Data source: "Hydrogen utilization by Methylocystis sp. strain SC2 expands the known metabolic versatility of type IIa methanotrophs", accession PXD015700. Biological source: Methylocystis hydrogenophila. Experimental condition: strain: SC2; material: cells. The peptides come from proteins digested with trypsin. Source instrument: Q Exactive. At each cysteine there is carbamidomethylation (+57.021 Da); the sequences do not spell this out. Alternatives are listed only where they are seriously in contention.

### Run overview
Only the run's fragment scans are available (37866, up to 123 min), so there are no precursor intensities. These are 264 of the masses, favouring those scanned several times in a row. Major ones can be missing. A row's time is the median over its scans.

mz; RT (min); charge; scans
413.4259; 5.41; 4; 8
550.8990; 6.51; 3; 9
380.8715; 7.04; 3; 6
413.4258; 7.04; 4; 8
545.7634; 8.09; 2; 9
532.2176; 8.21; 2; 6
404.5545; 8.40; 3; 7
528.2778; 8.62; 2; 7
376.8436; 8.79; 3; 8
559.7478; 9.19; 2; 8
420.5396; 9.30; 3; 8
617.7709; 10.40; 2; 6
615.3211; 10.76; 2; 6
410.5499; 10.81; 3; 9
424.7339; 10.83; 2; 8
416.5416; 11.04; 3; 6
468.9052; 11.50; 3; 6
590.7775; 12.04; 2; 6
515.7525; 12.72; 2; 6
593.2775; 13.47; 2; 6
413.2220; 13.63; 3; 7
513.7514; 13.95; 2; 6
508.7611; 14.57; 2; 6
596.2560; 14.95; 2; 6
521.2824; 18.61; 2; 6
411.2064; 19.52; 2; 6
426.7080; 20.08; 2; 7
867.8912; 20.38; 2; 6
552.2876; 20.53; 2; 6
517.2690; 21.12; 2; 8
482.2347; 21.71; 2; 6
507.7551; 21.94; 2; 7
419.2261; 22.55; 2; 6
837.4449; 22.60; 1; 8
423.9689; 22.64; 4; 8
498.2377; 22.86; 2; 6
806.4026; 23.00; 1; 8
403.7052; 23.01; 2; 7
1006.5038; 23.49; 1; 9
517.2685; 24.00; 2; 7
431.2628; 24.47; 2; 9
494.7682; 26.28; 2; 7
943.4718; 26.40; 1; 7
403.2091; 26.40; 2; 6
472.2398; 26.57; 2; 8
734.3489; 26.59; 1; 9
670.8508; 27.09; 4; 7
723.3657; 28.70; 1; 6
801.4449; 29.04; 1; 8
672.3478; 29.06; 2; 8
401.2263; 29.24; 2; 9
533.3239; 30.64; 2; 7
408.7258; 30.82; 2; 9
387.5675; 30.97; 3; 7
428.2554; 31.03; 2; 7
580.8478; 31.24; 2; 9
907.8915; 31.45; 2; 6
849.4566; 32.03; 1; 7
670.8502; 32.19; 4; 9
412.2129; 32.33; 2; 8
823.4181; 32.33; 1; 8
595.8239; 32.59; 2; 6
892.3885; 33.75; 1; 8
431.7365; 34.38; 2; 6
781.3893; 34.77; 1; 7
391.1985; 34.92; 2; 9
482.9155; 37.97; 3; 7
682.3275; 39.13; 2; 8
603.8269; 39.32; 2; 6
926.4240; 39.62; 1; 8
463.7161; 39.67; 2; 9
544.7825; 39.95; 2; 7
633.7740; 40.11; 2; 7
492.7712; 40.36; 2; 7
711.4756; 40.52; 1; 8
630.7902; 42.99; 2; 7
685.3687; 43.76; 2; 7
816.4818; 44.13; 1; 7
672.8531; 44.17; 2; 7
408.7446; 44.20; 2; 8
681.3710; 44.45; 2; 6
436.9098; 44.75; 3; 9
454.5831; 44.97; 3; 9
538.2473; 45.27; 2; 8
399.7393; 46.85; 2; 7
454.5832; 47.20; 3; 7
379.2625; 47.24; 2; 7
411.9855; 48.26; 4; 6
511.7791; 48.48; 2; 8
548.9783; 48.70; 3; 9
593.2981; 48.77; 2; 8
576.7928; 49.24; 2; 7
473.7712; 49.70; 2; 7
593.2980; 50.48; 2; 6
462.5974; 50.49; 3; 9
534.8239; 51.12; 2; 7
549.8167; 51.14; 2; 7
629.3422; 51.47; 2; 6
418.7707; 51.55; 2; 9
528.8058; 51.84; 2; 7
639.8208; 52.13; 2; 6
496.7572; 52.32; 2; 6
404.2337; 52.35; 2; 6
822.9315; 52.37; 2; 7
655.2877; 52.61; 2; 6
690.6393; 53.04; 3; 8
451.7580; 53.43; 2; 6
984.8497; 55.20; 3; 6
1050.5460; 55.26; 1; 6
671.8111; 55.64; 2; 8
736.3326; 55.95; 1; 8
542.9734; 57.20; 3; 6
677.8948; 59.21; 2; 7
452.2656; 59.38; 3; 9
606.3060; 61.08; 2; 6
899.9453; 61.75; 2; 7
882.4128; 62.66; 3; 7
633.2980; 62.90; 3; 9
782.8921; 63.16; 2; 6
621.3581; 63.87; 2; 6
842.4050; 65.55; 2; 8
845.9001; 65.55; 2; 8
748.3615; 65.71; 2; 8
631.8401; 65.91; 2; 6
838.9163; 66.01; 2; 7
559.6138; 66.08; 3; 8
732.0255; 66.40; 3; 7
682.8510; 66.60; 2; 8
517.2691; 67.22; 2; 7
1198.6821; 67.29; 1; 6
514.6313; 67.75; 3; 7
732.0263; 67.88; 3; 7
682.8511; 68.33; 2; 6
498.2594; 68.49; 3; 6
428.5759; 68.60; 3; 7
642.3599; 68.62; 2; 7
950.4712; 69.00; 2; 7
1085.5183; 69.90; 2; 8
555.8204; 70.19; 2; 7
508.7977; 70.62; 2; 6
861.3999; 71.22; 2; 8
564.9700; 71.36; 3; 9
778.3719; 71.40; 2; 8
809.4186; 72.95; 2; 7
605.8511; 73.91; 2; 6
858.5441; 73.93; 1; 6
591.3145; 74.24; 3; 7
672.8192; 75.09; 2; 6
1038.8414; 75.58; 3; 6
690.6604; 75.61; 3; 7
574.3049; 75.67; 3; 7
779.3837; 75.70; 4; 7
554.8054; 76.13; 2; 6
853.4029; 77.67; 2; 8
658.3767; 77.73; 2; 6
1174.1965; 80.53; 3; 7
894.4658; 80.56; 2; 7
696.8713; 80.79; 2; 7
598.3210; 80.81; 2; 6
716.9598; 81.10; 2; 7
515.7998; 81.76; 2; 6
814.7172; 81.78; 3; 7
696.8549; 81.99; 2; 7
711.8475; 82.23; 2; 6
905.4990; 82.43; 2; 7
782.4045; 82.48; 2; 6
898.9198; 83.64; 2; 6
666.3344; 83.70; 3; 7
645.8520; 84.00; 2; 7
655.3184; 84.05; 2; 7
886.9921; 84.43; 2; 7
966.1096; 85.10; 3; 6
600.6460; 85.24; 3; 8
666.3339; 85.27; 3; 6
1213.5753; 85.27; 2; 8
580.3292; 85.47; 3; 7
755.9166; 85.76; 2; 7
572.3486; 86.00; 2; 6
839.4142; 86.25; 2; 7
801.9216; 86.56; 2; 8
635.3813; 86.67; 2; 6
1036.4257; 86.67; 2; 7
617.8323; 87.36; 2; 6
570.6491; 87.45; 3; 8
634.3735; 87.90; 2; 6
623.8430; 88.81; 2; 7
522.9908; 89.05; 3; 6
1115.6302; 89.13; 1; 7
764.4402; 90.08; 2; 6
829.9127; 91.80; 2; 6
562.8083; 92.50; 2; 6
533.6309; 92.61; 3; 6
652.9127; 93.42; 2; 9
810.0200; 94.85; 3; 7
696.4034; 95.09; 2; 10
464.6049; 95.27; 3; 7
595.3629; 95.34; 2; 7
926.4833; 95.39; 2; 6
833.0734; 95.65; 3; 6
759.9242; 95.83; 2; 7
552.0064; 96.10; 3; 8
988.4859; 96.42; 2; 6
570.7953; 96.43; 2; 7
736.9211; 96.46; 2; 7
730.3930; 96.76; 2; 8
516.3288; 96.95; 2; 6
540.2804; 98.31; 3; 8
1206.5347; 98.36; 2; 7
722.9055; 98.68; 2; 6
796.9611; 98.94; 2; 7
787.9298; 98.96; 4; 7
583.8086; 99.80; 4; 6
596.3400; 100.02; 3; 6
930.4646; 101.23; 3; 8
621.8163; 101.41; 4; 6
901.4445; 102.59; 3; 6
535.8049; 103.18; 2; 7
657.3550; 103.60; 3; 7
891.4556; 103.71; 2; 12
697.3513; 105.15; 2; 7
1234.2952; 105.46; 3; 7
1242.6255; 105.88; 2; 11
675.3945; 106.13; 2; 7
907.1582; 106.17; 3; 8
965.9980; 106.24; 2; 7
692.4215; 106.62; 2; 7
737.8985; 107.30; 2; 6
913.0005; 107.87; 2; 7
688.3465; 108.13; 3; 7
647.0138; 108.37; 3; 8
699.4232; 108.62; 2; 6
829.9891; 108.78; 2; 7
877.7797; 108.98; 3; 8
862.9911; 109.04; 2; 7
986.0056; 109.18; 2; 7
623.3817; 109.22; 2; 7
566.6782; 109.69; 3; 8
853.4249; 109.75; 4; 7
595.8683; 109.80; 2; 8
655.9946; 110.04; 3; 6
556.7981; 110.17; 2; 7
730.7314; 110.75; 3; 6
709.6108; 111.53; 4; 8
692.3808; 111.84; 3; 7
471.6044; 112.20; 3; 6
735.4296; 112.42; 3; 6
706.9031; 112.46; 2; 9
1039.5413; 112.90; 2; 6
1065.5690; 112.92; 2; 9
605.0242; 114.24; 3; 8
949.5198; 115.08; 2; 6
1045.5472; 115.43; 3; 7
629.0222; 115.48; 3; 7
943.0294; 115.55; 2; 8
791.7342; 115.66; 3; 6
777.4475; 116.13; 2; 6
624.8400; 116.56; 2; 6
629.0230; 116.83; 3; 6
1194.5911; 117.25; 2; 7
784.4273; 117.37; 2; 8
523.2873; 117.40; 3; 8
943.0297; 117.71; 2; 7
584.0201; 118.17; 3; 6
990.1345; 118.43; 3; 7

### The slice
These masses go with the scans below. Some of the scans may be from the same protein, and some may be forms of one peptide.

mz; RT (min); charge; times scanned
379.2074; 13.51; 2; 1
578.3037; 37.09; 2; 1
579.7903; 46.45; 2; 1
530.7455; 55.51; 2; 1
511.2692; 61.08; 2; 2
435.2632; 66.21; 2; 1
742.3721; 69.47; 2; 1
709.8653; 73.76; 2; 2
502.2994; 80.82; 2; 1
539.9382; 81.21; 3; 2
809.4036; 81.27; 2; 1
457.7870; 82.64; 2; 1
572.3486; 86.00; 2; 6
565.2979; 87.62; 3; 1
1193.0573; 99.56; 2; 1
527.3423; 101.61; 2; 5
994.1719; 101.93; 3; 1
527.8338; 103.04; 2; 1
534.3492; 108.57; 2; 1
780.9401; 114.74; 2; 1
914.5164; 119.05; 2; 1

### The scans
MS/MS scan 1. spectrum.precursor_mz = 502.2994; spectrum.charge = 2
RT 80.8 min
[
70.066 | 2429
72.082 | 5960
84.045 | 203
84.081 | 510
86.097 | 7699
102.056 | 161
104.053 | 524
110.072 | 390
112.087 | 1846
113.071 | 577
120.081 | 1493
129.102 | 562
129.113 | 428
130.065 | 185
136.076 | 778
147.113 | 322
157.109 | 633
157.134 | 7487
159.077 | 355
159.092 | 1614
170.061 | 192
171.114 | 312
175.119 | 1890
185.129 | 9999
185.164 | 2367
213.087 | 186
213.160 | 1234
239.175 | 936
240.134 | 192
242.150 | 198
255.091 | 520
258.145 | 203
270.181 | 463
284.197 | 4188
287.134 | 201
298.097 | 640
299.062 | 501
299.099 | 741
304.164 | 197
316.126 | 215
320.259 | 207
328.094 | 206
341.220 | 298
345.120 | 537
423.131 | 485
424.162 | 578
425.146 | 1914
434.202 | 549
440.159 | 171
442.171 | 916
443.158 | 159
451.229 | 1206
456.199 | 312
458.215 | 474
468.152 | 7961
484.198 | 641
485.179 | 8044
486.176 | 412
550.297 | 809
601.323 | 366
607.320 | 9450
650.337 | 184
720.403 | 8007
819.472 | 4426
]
Match: ALVLGIFDR
P(correct): 0.75
Assignments:
  185.129 b2
  607.320 y5
  720.403 y6
  86.097 immonium L/I
  157.134 a2
  72.082 immonium V
  819.472 y7
  284.197 b3
  185.164 int LV-28
  175.119 y1
  112.087 immonium R-17
  120.081 immonium F
  213.160 int LV
  550.297 y4
  157.109 y1-18
  270.181 int VLG
  129.113 immonium R
  171.114 int LG
  304.164 y5^2+

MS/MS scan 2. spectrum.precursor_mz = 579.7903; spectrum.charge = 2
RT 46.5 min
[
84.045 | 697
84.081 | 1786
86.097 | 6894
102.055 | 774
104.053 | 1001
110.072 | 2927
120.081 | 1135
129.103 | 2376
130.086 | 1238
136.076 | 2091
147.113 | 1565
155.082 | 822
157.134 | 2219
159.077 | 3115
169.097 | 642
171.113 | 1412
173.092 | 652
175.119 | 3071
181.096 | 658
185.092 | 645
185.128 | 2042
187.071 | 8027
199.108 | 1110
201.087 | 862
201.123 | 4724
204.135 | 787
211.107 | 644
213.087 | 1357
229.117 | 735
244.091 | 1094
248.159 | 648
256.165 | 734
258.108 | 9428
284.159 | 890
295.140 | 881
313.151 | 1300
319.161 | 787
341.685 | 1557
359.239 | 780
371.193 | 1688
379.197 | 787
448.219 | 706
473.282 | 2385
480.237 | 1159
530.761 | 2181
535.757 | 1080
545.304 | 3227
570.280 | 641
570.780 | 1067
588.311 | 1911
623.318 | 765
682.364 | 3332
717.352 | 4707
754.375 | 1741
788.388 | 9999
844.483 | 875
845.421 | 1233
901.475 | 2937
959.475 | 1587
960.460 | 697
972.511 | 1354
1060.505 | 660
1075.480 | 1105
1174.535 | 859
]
Match: DAALAEDALNR
P(correct): 0.99
Assignments:
  788.388 y7
  258.108 b3
  187.071 b2
  86.097 immonium L/I
  717.352 y6
  159.077 a2
  175.119 y1
  901.475 y8
  473.282 y4
  157.134 int AL-28
  185.128 int AL
  588.311 y5
  371.193 b4
  972.511 y9
  570.780 precursor-18^2+
  201.087 int AE
  102.055 immonium E
  256.165 int AAL
  84.045 immonium E-18
  173.092 int AE-28

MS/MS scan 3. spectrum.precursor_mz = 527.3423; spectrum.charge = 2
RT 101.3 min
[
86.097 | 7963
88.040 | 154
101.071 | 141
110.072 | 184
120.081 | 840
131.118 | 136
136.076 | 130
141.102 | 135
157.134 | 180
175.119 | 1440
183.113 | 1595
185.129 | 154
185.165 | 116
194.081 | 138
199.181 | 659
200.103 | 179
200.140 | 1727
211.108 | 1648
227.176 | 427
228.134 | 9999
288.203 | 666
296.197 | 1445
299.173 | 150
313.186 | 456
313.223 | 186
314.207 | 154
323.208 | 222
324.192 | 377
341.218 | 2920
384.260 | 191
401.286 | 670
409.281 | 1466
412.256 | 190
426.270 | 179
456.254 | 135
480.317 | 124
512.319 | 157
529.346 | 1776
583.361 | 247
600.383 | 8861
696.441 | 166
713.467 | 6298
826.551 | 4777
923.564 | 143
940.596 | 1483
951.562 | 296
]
Match: LNLLAQLIR
P(correct): 0.99
Assignments:
  228.134 b2
  600.383 y5
  86.097 immonium L/I
  713.467 y6
  826.551 y7
  341.218 b3
  529.346 y4
  200.140 a2
  211.108 b2-17
  940.596 y8
  175.119 y1
  401.286 y3
  288.203 y2
  199.181 int LL-28
  313.186 int LAQ
  227.176 int LL
  324.192 b3-17
  583.361 y5-17
  323.208 b3-18
  384.260 y3-17
  412.256 int NLLA
  313.223 a3
  157.134 int LA-28
  200.103 int AQ
  426.270 int LLAQ
  696.441 y6-17
  512.319 y4-17
  185.129 int LA
  923.564 y8-17
  101.071 immonium Q

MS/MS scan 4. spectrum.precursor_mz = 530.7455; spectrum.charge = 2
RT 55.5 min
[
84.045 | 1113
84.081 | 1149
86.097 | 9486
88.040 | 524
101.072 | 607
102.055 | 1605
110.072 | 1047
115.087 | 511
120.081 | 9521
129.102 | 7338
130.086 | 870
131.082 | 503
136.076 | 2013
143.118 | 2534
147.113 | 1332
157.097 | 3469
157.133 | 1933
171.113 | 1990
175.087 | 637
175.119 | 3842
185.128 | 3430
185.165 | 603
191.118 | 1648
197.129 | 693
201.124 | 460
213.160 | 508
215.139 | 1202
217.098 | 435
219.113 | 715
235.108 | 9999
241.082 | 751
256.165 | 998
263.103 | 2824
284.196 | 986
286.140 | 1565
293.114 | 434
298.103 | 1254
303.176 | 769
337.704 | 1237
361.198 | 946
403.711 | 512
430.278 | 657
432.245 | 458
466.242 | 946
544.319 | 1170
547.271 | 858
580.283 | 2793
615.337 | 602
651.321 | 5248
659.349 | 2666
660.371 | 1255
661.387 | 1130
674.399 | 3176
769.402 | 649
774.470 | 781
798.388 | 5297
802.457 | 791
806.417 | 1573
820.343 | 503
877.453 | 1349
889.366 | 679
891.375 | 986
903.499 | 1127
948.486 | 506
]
Match: DFFANYQR
P(correct): 0.99
Assignments:
  235.108 a2
  120.081 immonium F
  798.388 y6
  651.321 y5
  175.119 y1
  263.103 b2
  580.283 y4
  136.076 immonium Y
  84.045 immonium Q-17
  466.242 y3
  303.176 y2
  101.072 immonium Q
  88.040 a1

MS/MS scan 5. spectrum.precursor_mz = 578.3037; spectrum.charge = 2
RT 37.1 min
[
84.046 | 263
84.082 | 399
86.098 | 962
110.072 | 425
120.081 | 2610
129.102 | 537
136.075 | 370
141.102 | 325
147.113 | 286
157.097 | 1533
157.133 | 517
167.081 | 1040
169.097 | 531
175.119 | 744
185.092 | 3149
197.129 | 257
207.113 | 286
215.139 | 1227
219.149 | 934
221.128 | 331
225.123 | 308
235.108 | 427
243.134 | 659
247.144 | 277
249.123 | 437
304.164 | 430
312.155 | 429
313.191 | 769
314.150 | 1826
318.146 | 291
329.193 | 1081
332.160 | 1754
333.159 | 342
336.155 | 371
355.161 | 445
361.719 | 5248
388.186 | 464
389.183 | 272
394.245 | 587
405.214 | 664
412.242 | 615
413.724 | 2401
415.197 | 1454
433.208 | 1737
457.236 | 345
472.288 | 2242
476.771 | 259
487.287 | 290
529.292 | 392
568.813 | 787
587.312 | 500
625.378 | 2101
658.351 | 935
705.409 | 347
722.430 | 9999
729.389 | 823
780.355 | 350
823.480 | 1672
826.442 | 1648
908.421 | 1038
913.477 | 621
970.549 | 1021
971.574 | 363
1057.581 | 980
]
Match: ELSPAADPVTR
P(correct): 0.99
Assignments:
  413.724 y8^2+
  472.288 y4
  826.442 y8
  215.139 a2
  86.098 immonium L/I
  658.351 y6
  729.389 y7
  175.119 y1
  405.214 y8-17^2+
  243.134 b2
  913.477 y9
  587.312 y5
  355.161 int PAAD
  312.155 b3-18
  457.236 y9^2+
  225.123 b2-18

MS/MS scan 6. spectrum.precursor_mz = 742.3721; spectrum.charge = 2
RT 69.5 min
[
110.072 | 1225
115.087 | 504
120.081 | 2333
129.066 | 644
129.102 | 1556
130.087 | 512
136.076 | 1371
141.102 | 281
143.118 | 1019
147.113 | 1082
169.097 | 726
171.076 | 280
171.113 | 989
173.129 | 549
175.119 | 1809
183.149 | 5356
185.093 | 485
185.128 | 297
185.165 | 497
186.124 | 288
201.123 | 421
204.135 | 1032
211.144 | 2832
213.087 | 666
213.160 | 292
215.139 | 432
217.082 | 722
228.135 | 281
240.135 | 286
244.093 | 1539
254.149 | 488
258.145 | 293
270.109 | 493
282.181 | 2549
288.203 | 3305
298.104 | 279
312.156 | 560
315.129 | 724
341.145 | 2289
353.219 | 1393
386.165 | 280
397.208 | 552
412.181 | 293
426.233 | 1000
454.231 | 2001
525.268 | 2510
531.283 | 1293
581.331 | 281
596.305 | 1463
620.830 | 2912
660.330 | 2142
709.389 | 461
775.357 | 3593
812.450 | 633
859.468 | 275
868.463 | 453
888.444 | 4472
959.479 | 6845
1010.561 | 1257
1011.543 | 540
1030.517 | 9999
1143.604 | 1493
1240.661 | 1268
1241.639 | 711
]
Match: AGDPIAALDEQDLR
P(correct): 0.99
Assignments:
  1030.517 y9
  959.479 y8
  183.149 int PI-28
  888.444 y7
  775.357 y6
  288.203 y2
  620.830 y11^2+
  211.144 int PI
  282.181 int PIA
  525.268 b6
  341.145 b4
  660.330 y5
  454.231 b5
  175.119 y1
  244.093 b3
  1143.604 y10
  596.305 b7
  353.219 int PIAA
  1240.661 y11
  426.233 a5
  213.087 int DP
  129.066 b2
  397.208 int DPIA
  270.109 int GDP
  185.093 int DP-28
  709.389 b8
  185.128 int IA
  581.331 int PIAALD

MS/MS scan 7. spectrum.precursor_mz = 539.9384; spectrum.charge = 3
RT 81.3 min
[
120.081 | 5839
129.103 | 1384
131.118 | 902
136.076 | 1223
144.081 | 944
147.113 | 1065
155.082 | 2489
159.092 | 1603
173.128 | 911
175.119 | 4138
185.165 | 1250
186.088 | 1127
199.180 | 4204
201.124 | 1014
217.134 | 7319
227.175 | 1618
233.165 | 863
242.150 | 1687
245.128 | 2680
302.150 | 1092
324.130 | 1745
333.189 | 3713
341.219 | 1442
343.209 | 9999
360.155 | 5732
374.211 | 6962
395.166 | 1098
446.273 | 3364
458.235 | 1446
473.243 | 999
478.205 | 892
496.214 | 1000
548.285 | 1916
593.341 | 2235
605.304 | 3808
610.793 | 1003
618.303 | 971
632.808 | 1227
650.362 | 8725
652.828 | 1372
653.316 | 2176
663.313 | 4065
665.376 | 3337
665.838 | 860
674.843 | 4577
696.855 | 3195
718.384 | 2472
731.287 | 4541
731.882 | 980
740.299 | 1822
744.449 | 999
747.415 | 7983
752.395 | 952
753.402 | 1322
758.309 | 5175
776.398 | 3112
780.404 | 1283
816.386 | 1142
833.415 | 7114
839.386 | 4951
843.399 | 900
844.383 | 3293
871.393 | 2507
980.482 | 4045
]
Match: EGHATFDLPGFIASR
P(correct): 0.99
Assignments:
  650.362 y6
  747.415 y7
  374.211 y7^2+
  120.081 immonium F
  758.309 b7
  175.119 y1
  333.189 y3
  446.273 y4
  871.393 b8
  593.341 y5
  740.299 b7-18
  324.130 b3
  395.166 b4
  302.150 int PGF
  496.214 b5
  473.243 int FDLP
  843.399 a8
  478.205 b5-18

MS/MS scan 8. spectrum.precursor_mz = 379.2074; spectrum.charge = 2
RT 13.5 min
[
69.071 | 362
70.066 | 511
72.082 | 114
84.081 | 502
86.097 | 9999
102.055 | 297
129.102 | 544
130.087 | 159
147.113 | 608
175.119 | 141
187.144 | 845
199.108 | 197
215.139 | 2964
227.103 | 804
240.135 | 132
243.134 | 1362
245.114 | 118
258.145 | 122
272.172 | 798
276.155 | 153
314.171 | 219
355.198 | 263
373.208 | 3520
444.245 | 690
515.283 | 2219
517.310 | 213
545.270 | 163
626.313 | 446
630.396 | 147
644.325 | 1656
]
Match: unknown

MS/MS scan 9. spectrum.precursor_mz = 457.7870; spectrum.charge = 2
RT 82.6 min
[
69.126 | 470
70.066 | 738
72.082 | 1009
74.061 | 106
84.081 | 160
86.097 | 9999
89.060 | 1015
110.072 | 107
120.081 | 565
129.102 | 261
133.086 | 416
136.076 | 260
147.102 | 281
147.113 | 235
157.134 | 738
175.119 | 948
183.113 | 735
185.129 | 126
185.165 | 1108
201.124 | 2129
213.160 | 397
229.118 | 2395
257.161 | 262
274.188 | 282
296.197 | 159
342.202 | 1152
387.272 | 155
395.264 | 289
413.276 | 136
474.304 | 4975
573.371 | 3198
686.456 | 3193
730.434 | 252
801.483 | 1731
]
Match: LDLVSLVR
P(correct): 0.99
Assignments:
  86.097 immonium L/I
  474.304 y4
  573.371 y5
  686.456 y6
  229.118 b2
  201.124 a2
  801.483 y7
  342.202 b3
  185.165 int LV-28
  72.082 immonium V
  175.119 y1
  213.160 int LV
  274.188 y2
  257.161 y2-17
  387.272 y3
  413.276 int LVSL

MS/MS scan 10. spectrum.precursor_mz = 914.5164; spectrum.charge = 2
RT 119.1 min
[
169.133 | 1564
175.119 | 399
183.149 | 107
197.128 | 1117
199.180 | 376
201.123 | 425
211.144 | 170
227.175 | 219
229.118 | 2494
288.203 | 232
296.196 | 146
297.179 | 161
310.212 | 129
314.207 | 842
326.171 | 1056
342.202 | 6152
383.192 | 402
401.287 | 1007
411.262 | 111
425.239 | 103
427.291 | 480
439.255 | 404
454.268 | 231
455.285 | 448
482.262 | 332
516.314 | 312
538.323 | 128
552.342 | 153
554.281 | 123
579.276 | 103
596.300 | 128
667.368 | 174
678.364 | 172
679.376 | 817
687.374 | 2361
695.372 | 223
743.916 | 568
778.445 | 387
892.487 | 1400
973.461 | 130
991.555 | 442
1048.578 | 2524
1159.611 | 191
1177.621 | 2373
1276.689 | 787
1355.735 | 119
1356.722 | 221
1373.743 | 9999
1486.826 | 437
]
Match: IDILPVEGVNVYDILR
P(correct): 0.99
Assignments:
  1373.743 y12
  342.202 b3
  1048.578 y9
  229.118 b2
  1177.621 y10
  687.374 y12^2+
  169.133 int PV-28
  892.487 y7
  197.128 int PV
  326.171 int PVE
  401.287 y3
  314.207 a3
  679.376 y5
  1276.689 y11
  743.916 y13^2+
  427.291 a4
  455.285 b4
  991.555 y8
  1486.826 y13
  201.123 a2
  439.255 int DILP
  383.192 int PVEG
  175.119 y1
  778.445 y6
  199.180 int IL-28
  482.262 int PVEGV
  516.314 y4
  288.203 y2
  1356.722 y12-17
  227.175 int IL
  1159.611 y10-18
  678.364 y12-18^2+
  211.144 int LP
  552.342 b5
  310.212 int LPV
  596.300 int PVEGVN
  1355.735 y12-18
  183.149 int LP-28

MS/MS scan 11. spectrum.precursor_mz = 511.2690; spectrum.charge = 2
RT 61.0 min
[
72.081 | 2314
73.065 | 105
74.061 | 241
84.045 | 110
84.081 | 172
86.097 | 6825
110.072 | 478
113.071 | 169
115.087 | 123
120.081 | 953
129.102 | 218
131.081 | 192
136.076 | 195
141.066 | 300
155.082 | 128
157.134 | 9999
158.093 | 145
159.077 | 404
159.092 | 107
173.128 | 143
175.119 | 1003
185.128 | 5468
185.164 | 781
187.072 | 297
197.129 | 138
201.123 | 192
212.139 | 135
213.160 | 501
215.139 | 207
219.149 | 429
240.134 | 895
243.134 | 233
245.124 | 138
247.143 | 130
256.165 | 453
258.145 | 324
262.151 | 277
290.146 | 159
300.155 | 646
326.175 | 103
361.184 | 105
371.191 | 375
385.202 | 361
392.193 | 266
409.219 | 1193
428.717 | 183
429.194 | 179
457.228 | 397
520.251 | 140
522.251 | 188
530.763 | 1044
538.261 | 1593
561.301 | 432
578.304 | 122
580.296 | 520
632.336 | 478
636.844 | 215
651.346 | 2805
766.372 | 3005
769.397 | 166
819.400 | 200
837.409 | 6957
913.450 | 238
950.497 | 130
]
Match: ALADLEFSR
P(correct): 0.99
Assignments:
  157.134 a2
  837.409 y7
  86.097 immonium L/I
  185.128 b2
  766.372 y6
  651.346 y5
  538.261 y4
  409.219 y3
  175.119 y1
  120.081 immonium F
  300.155 int LAD
  256.165 b3
  159.077 int AD-28
  371.191 b4
  187.072 int AD
  262.151 y2
  392.193 y3-17
  243.134 int LE
  215.139 int LE-28
  819.400 y7-18
  429.194 int ADLE
  158.093 y1-17
  520.251 y4-18
  245.124 y2-17
  950.497 y8
  84.045 immonium E-18
  326.175 y5^2+

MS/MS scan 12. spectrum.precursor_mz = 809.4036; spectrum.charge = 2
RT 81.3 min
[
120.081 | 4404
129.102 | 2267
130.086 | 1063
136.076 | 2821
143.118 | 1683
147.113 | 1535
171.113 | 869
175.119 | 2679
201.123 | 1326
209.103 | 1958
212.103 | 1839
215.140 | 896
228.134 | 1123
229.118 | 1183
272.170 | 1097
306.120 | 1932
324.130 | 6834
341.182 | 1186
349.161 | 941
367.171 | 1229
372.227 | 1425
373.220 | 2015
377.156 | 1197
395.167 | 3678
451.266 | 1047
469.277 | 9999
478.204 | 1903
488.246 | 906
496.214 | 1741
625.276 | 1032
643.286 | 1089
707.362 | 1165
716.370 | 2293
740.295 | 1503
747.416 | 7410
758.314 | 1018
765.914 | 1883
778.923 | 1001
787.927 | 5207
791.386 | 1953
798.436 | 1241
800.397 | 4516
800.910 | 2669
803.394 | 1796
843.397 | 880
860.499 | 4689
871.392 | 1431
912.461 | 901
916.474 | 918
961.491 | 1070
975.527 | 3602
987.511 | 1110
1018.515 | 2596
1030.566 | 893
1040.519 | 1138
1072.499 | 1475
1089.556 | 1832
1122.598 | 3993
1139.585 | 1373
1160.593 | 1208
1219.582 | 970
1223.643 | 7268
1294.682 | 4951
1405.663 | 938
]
The same neutral mass as scan 7, at another charge and at about the same time. Recurring here: scan 7's b3, b4, b5, b7, b8, y1 and y7.
Match: EGHATFDLPGFIASR
P(correct): 0.99
Assignments:
  747.416 y7
  1223.643 y11
  324.130 b3
  1294.682 y12
  860.499 y8
  800.397 precursor-18^2+
  120.081 immonium F
  1122.598 y10
  395.167 b4
  975.527 y9
  175.119 y1
  716.370 y13^2+
  209.103 int HA
  306.120 b3-18
  478.204 b5-18
  496.214 b5
  740.295 b7-18
  871.392 b8
  201.123 int DL-28
  367.171 a4
  377.156 b4-18
  229.118 int DL
  707.362 y13-18^2+
  643.286 b6
  625.276 b6-18
  758.314 b7
  843.397 a8

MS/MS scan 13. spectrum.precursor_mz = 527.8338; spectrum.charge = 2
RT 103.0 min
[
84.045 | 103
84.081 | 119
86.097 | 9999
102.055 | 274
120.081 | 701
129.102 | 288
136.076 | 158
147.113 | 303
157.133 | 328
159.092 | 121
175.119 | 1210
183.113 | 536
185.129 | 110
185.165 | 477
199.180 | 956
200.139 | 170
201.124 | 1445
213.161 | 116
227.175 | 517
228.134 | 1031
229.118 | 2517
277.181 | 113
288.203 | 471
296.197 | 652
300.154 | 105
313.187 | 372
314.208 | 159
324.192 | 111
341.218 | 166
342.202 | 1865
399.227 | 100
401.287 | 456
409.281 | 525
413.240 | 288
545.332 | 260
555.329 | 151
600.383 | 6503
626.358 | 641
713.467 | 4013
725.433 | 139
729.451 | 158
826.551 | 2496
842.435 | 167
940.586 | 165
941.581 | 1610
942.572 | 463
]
Compared with scan 3, the neutral mass is about 0.98 Da heavier. The peaks in common include that scan's y1, y2, y3, y5, y6 and y7. Shifted by that mass: that scan's b2 to 229.118, b3 to 342.202, y8 to 941.581.
Match: LN[+0.9840]LLAQLIR
P(correct): 0.99
Assignments:
  86.097 immonium L/I
  600.383 y5
  713.467 y6
  229.118 b2
  826.551 y7
  342.202 b3
  941.581 y8
  201.124 a2
  175.119 y1
  199.180 int LL-28
  227.175 int LL
  288.203 y2
  401.287 y3
  313.187 int LAQ
  157.133 int LA-28
  413.240 int N[+0.9840]LLA
  314.208 a3
  324.192 b3-18
  185.129 int LA
  84.045 immonium Q-17

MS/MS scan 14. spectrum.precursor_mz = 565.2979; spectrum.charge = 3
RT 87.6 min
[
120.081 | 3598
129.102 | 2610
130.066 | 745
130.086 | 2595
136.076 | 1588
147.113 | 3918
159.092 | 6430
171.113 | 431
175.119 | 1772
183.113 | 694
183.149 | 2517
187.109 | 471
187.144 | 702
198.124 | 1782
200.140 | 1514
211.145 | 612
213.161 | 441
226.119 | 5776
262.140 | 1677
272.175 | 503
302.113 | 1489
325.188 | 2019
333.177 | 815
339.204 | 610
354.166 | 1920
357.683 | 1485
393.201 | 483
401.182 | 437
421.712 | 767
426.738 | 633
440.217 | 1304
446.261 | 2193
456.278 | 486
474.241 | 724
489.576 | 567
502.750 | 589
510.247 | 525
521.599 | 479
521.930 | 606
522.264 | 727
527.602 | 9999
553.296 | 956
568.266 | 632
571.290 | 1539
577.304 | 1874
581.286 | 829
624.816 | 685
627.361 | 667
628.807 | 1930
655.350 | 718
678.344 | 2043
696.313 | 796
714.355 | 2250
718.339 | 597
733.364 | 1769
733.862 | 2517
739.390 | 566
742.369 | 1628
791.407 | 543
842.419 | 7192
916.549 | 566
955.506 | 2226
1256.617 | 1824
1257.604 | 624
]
Match: LPQVDWLGAHMLADK
P(correct): 0.99
Assignments:
  527.602 y14^3+
  842.419 y8
  159.092 immonium W
  226.119 int PQ
  147.113 y1
  129.102 y1-18
  130.086 y1-17
  183.149 a2
  733.862 y13-17^2+
  714.355 y6
  955.506 y9
  446.261 y4
  678.344 y12^2+
  325.188 int PQV
  628.807 y11^2+
  577.304 y5
  1256.617 y11
  198.124 int PQ-28
  733.364 y13-18^2+
  262.140 y2
  742.369 y13^2+
  571.290 y10^2+
  302.113 int DW
  357.683 y6^2+
  440.217 int PQVD
  553.296 b5
  333.177 y3
  421.712 y8^2+
  624.816 b11^2+
  211.145 b2
  339.204 b3
  739.390 b6
  393.201 y7^2+
  401.182 int VDW
  171.113 int LG

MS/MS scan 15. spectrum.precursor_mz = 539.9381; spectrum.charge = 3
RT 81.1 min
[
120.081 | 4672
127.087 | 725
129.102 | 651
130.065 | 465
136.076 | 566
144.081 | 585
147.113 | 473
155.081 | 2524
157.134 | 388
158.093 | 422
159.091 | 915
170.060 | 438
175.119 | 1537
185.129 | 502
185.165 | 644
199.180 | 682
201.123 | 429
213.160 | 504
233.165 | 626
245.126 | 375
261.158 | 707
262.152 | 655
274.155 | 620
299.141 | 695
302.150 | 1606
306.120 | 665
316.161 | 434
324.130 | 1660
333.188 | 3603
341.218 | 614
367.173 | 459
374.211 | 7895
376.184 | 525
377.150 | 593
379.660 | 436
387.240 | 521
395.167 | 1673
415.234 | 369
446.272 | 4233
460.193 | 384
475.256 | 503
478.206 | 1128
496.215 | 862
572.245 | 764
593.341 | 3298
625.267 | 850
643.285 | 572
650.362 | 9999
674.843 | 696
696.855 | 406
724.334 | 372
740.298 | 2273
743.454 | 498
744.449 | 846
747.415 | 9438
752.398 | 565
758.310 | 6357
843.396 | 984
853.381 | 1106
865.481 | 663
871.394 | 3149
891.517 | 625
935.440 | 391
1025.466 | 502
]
Same neutral mass as scan 12, in a different charge state and at about the same time. Recurring here: scan 12's b3, b4, b5, b6, b7, b8, y1 and y7.
Match: EGHATFDLPGFIASR
P(correct): 0.99
Assignments:
  650.362 y6
  747.415 y7
  374.211 y7^2+
  758.310 b7
  120.081 immonium F
  446.272 y4
  333.188 y3
  593.341 y5
  871.394 b8
  155.081 int PG
  740.298 b7-18
  395.167 b4
  324.130 b3
  302.150 int PGF
  175.119 y1
  478.206 b5-18
  853.381 b8-18
  843.396 a8
  496.215 b5
  625.267 b6-18
  127.087 int PG-28
  261.158 int FI
  306.120 b3-18
  262.152 y2
  233.165 int FI-28
  643.285 b6
  376.184 int FDL
  1025.466 b10
  185.129 int IA
  367.173 a4
  379.660 b7^2+
  316.161 y3-17
  158.093 y1-17
  157.134 int IA-28
  245.126 y2-17
  415.234 int LPGF

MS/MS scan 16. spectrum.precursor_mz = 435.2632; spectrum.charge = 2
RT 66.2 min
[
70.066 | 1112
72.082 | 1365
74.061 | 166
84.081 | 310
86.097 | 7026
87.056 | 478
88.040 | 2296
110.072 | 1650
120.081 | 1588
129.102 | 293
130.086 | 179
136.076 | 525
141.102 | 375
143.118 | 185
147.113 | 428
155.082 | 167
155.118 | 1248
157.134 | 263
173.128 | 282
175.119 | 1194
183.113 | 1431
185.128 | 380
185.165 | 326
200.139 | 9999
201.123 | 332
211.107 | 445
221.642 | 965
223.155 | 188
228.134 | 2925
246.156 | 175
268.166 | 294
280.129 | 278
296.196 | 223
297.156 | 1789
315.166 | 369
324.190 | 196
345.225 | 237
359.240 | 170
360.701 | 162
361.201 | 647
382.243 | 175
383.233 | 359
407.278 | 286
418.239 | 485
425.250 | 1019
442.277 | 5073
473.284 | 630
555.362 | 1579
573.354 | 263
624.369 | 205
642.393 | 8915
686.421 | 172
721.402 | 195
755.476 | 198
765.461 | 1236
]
Match: NLSLPGLR
P(correct): 0.99
Assignments:
  200.139 a2
  642.393 y6
  86.097 immonium L/I
  442.277 y4
  228.134 b2
  297.156 b3-18
  555.362 y5
  183.113 int LS-18
  175.119 y1
  70.066 immonium P
  425.250 y4-17
  221.642 y4^2+
  87.056 a1
  211.107 b2-17
  315.166 b3
  201.123 int LS
  268.166 int LPG
  173.128 int LS-28
  345.225 y3
  755.476 y7
  155.082 int PG

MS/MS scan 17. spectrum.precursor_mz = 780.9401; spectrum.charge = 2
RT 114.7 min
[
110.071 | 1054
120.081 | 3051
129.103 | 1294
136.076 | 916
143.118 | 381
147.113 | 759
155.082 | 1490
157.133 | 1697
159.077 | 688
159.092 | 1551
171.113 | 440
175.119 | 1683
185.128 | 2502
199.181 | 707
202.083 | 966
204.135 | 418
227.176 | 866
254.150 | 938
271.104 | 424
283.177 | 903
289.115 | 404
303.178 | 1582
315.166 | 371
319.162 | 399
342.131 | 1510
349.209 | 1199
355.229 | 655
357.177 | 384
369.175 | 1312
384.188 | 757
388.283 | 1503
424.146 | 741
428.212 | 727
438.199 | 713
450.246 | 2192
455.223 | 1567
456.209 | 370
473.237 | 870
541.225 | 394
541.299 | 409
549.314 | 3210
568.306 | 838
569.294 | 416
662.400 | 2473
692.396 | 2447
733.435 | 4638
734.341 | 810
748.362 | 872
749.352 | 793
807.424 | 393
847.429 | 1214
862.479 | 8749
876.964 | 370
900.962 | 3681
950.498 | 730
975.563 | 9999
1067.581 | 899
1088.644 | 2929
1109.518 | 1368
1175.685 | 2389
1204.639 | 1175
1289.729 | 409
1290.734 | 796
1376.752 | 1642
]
Match: LASNSLLEAIVFGAR
P(correct): 0.99
Assignments:
  975.563 y9
  862.479 y8
  733.435 y7
  549.314 y5
  120.081 immonium F
  1088.644 y10
  185.128 b2
  662.400 y6
  1175.685 y11
  450.246 y4
  157.133 a2
  175.119 y1
  1376.752 y13
  303.178 y3
  455.223 b5-18
  369.175 b4-17
  202.083 int SN
  254.150 b3-18
  473.237 b5
  227.176 int LL
  568.306 b6-18
  199.181 int LL-28
  159.077 int AS
  271.104 int SNS-18
  569.294 b6-17
  1289.729 y12
  289.115 int SNS
  315.166 int NSL
  456.209 b5-17

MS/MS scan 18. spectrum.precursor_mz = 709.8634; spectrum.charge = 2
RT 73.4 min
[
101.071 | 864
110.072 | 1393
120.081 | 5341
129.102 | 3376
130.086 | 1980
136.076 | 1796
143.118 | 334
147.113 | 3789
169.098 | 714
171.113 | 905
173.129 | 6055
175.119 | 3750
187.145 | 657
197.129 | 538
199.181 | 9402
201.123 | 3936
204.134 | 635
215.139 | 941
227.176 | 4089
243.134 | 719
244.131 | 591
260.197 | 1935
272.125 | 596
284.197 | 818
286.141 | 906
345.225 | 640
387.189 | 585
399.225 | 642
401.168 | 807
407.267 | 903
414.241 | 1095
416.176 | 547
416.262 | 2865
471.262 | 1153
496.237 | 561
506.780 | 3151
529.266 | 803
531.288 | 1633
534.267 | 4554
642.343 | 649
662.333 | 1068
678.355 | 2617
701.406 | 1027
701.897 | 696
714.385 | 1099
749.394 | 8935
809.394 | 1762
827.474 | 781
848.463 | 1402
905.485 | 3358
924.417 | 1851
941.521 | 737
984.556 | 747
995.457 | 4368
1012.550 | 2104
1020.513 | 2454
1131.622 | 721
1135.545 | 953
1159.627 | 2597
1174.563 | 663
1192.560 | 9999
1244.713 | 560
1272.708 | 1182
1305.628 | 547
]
Match: LLGDDGVAFDAAVR
P(correct): 0.99
Assignments:
  1192.560 y12
  199.181 a2
  749.394 y7
  120.081 immonium F
  227.176 b2
  175.119 y1
  905.485 y9
  416.262 y4
  678.355 y6
  1020.513 y10
  531.288 y5
  848.463 y8
  1135.545 y11
  286.141 int LGD
  171.113 int LG
  284.197 b3
  401.168 int LGDD
  399.225 b4
  345.225 y3
  272.125 int DGV
  496.237 b5-18
  143.118 int LG-28

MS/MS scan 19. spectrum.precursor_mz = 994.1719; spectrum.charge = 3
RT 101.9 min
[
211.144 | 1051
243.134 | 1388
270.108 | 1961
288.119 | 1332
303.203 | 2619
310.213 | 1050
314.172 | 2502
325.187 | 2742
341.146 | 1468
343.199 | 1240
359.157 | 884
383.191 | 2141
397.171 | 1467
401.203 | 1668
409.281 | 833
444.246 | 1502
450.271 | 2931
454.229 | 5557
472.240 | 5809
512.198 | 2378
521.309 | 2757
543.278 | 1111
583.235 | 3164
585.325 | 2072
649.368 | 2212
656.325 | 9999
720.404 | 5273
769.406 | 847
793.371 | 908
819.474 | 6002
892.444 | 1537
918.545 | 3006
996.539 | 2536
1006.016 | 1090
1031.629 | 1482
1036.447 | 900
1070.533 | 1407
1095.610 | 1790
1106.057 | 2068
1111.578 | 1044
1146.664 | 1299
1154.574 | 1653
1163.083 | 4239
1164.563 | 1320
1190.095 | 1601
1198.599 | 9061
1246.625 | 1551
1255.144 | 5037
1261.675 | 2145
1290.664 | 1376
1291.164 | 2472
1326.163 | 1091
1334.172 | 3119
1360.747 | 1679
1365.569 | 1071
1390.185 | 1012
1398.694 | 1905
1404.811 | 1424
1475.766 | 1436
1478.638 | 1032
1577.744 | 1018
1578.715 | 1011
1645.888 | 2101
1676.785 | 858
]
Match: ALESAIANAENNHGLDVDDLVVAQAFVGK
P(correct): 0.99
Assignments:
  1198.599 y23^2+
  819.474 y8
  472.240 b5
  454.229 b5-18
  720.404 y7
  1255.144 y24^2+
  1163.083 y22^2+
  1334.172 y26^2+
  918.545 y9
  450.271 y4
  521.309 y5
  325.187 y6^2+
  303.203 y3
  314.172 b3
  1291.164 y25^2+ iso1
  649.368 y6
  1261.675 y12
  383.191 b4-18
  1645.888 y16
  585.325 b6
  1106.057 y21^2+
  270.108 int ESA-18
  1398.694 y27^2+
  1360.747 y13
  401.203 b4
  1154.574 y22-17^2+
  1190.095 y23-17^2+
  1246.625 y24-17^2+
  444.246 a5
  1031.629 y10
  1475.766 y14
  1070.533 y20^2+
  243.134 int LE
  1290.664 y25^2+
  288.119 int ESA
  1146.664 y11
  343.199 int SAIA
  1006.016 y19^2+
  1390.185 y27-17^2+

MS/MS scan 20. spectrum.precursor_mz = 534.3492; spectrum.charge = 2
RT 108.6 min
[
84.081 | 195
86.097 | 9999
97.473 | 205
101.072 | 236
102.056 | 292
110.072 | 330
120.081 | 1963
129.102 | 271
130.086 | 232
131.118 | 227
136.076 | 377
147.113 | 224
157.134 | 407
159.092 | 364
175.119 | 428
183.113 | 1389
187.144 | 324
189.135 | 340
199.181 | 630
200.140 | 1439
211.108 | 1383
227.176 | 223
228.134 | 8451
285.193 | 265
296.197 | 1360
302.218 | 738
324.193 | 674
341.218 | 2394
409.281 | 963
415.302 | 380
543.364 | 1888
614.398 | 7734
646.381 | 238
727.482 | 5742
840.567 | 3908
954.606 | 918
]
Relative to scan 3, this peptide measures about 14.01 Da heavier. Shared peaks include scan 3's b2 and b3. Moved by the same mass: that scan's y1 to 189.135, y2 to 302.218, y3 to 415.302, y4 to 543.364, y5 to 614.398.
Match: LNLLAQLIR[+14.0157]
P(correct): 0.85
Assignments:
  86.097 immonium L/I
  228.134 b2
  614.398 y5
  727.482 y6
  840.567 y7
  341.218 b3
  543.364 y4
  200.140 a2
  211.108 b2-17
  954.606 y8
  302.218 y2
  324.193 b3-17
  199.181 int LL-28
  415.302 y3
  189.135 y1
  285.193 y2-17
  101.072 immonium Q
  227.176 int LL

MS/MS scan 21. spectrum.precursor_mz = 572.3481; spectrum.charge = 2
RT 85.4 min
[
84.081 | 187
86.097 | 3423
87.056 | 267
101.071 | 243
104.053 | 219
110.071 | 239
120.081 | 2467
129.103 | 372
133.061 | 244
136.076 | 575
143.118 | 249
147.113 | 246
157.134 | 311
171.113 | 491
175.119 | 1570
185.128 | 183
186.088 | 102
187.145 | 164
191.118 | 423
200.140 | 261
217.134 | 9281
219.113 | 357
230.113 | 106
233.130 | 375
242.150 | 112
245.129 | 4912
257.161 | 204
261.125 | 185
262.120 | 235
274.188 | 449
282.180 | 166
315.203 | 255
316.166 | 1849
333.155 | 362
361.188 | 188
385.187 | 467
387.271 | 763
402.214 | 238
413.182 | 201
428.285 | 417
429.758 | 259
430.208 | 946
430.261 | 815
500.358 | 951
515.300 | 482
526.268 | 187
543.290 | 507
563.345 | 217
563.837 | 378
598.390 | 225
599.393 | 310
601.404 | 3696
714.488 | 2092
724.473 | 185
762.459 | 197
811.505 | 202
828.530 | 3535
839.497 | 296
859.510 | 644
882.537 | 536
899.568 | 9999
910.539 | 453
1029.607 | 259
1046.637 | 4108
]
Match: PFANLTIIVR
P(correct): 0.99
Assignments:
  899.568 y8
  217.134 a2
  245.129 b2
  1046.637 y9
  601.404 y5
  828.530 y7
  86.097 immonium L/I
  120.081 immonium F
  714.488 y6
  316.166 b3
  175.119 y1
  500.358 y4
  430.208 b4
  387.271 y3
  882.537 y8-17
  543.290 b5
  515.300 a5
  274.188 y2
  191.118 int FA-28
  563.837 precursor-17^2+
  333.155 int FAN
  219.113 int FA
  87.056 immonium N
  1029.607 y9-17
  402.214 a4
  563.345 precursor-18^2+
  257.161 y2-17
  811.505 y7-17
  413.182 b4-17
  526.268 b5-17
  186.088 int AN

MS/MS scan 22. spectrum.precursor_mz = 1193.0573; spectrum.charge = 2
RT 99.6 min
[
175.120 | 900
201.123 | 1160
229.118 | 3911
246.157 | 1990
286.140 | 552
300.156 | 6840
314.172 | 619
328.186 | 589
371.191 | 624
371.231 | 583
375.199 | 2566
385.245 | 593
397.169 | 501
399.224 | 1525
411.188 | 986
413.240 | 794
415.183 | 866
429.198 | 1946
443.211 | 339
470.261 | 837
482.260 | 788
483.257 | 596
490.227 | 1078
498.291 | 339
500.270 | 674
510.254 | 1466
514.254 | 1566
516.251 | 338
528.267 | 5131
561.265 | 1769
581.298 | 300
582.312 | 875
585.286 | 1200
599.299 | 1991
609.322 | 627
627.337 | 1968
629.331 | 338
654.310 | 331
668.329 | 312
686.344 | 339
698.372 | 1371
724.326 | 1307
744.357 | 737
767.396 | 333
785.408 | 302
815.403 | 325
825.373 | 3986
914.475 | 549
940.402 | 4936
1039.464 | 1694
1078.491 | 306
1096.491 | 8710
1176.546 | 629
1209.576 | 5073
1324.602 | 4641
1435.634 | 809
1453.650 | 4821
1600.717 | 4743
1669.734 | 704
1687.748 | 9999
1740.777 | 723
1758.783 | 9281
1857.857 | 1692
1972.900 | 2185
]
Match: VEALDVASFEDLGVDTYADEAR
P(correct): 0.99
Assignments:
  1687.748 y15
  1758.783 y16
  1096.491 y10
  300.156 b3
  528.267 b5
  1209.576 y11
  940.402 y8
  1453.650 y13
  1600.717 y14
  1324.602 y12
  825.373 y7
  229.118 b2
  375.199 y3
  246.157 y2
  627.337 b6
  429.198 int EALD
  561.265 y5
  1039.464 y9
  1857.857 y17
  399.224 int ALDV
  510.254 b5-18
  698.372 b7
  724.326 y6
  201.123 a2
  490.227 y4
  175.120 y1
  415.183 int EDLG
  1435.634 y13-18
  413.240 b4
  1740.777 y16-18
  1669.734 y15-18
  500.270 a5
  1176.546 b11
  609.322 b6-18
  314.172 int EAL
  385.245 a4
  328.186 int LDV
  286.140 int DVA
  767.396 b8-18
  1078.491 y10-18
  785.408 b8

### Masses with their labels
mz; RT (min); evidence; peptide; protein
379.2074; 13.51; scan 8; no label; -
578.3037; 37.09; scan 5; ELSPAADPVTR; Efflux RND transporter periplasmic adaptor subunit (A0ABX6EJR8)
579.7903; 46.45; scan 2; DAALAEDALNR; histidine kinase (A0A3G8M665)
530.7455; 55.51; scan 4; DFFANYQR; Polyketide cyclase (A0ABX6EGF9)
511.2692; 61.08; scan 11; ALADLEFSR; rplV
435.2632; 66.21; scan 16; NLSLPGLR; pgeF
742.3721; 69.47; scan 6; AGDPIAALDEQDLR; Efflux RND transporter periplasmic adaptor subunit (A0ABX6EJR8)
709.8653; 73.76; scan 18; LLGDDGVAFDAAVR; DNA polymerase III subunit delta (A0ABX6ECD0)
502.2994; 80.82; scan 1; ALVLGIFDR (uncertain); DNA polymerase III subunit delta (A0ABX6ECD0), if the peptide is right
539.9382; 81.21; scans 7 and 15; EGHATFDLPGFIASR; pgeF
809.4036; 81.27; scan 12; EGHATFDLPGFIASR; pgeF
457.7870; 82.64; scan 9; LDLVSLVR; histidine kinase (A0A3G8M665)
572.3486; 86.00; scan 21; PFANLTIIVR; rplV
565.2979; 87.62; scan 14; LPQVDWLGAHMLADK; DNA polymerase III subunit delta (A0ABX6ECD0)
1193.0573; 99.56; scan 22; VEALDVASFEDLGVDTYADEAR; pgeF
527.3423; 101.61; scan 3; LNLLAQLIR; rplV
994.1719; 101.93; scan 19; ALESAIANAENNHGLDVDDLVVAQAFVGK; rplV
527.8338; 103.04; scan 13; LN[+0.9840]LLAQLIR; rplV
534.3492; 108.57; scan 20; LNLLAQLIR[+14.0157]; rplV
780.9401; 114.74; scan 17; LASNSLLEAIVFGAR; L-aspartate oxidase (A0A3G8M3X8)
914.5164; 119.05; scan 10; IDILPVEGVNVYDILR; rplD

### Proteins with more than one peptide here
- Scans 2 and 9: 2 peptides of histidine kinase (EHO51_09100, A0A3G8M665, Methylocystis rosea). These scans cover residues 29-39 and 236-243 of its 526 residues.
- Scans 3, 11, 13, 19, 20 and 21: 4 peptides of Large ribosomal subunit protein uL22 (rplV, A0A3G8M6K9, Methylocystis rosea). These scans cover residues 29-37, 44-52, 62-90 and 111-120 of its 128 residues.
- Scans 5 and 6: 2 peptides of Efflux RND transporter periplasmic adaptor subunit (F7D13_06110, A0ABX6EJR8, Methylocystis rosea). These scans cover residues 89-102 and 247-257 of its 365 residues.
- Scans 7, 12, 15, 16 and 22: 3 peptides of Purine nucleoside phosphorylase (pgeF, A0ABX6EKB2, Methylocystis rosea). These scans cover residues 12-19 and 198-234 of its 259 residues.
- Scans 14 and 18: 2 peptides of DNA polymerase III subunit delta (F7D13_00480, A0ABX6ECD0, Methylocystis rosea). These scans cover residues 244-257 and 263-277 of its 356 residues. Scan 1 may belong here too.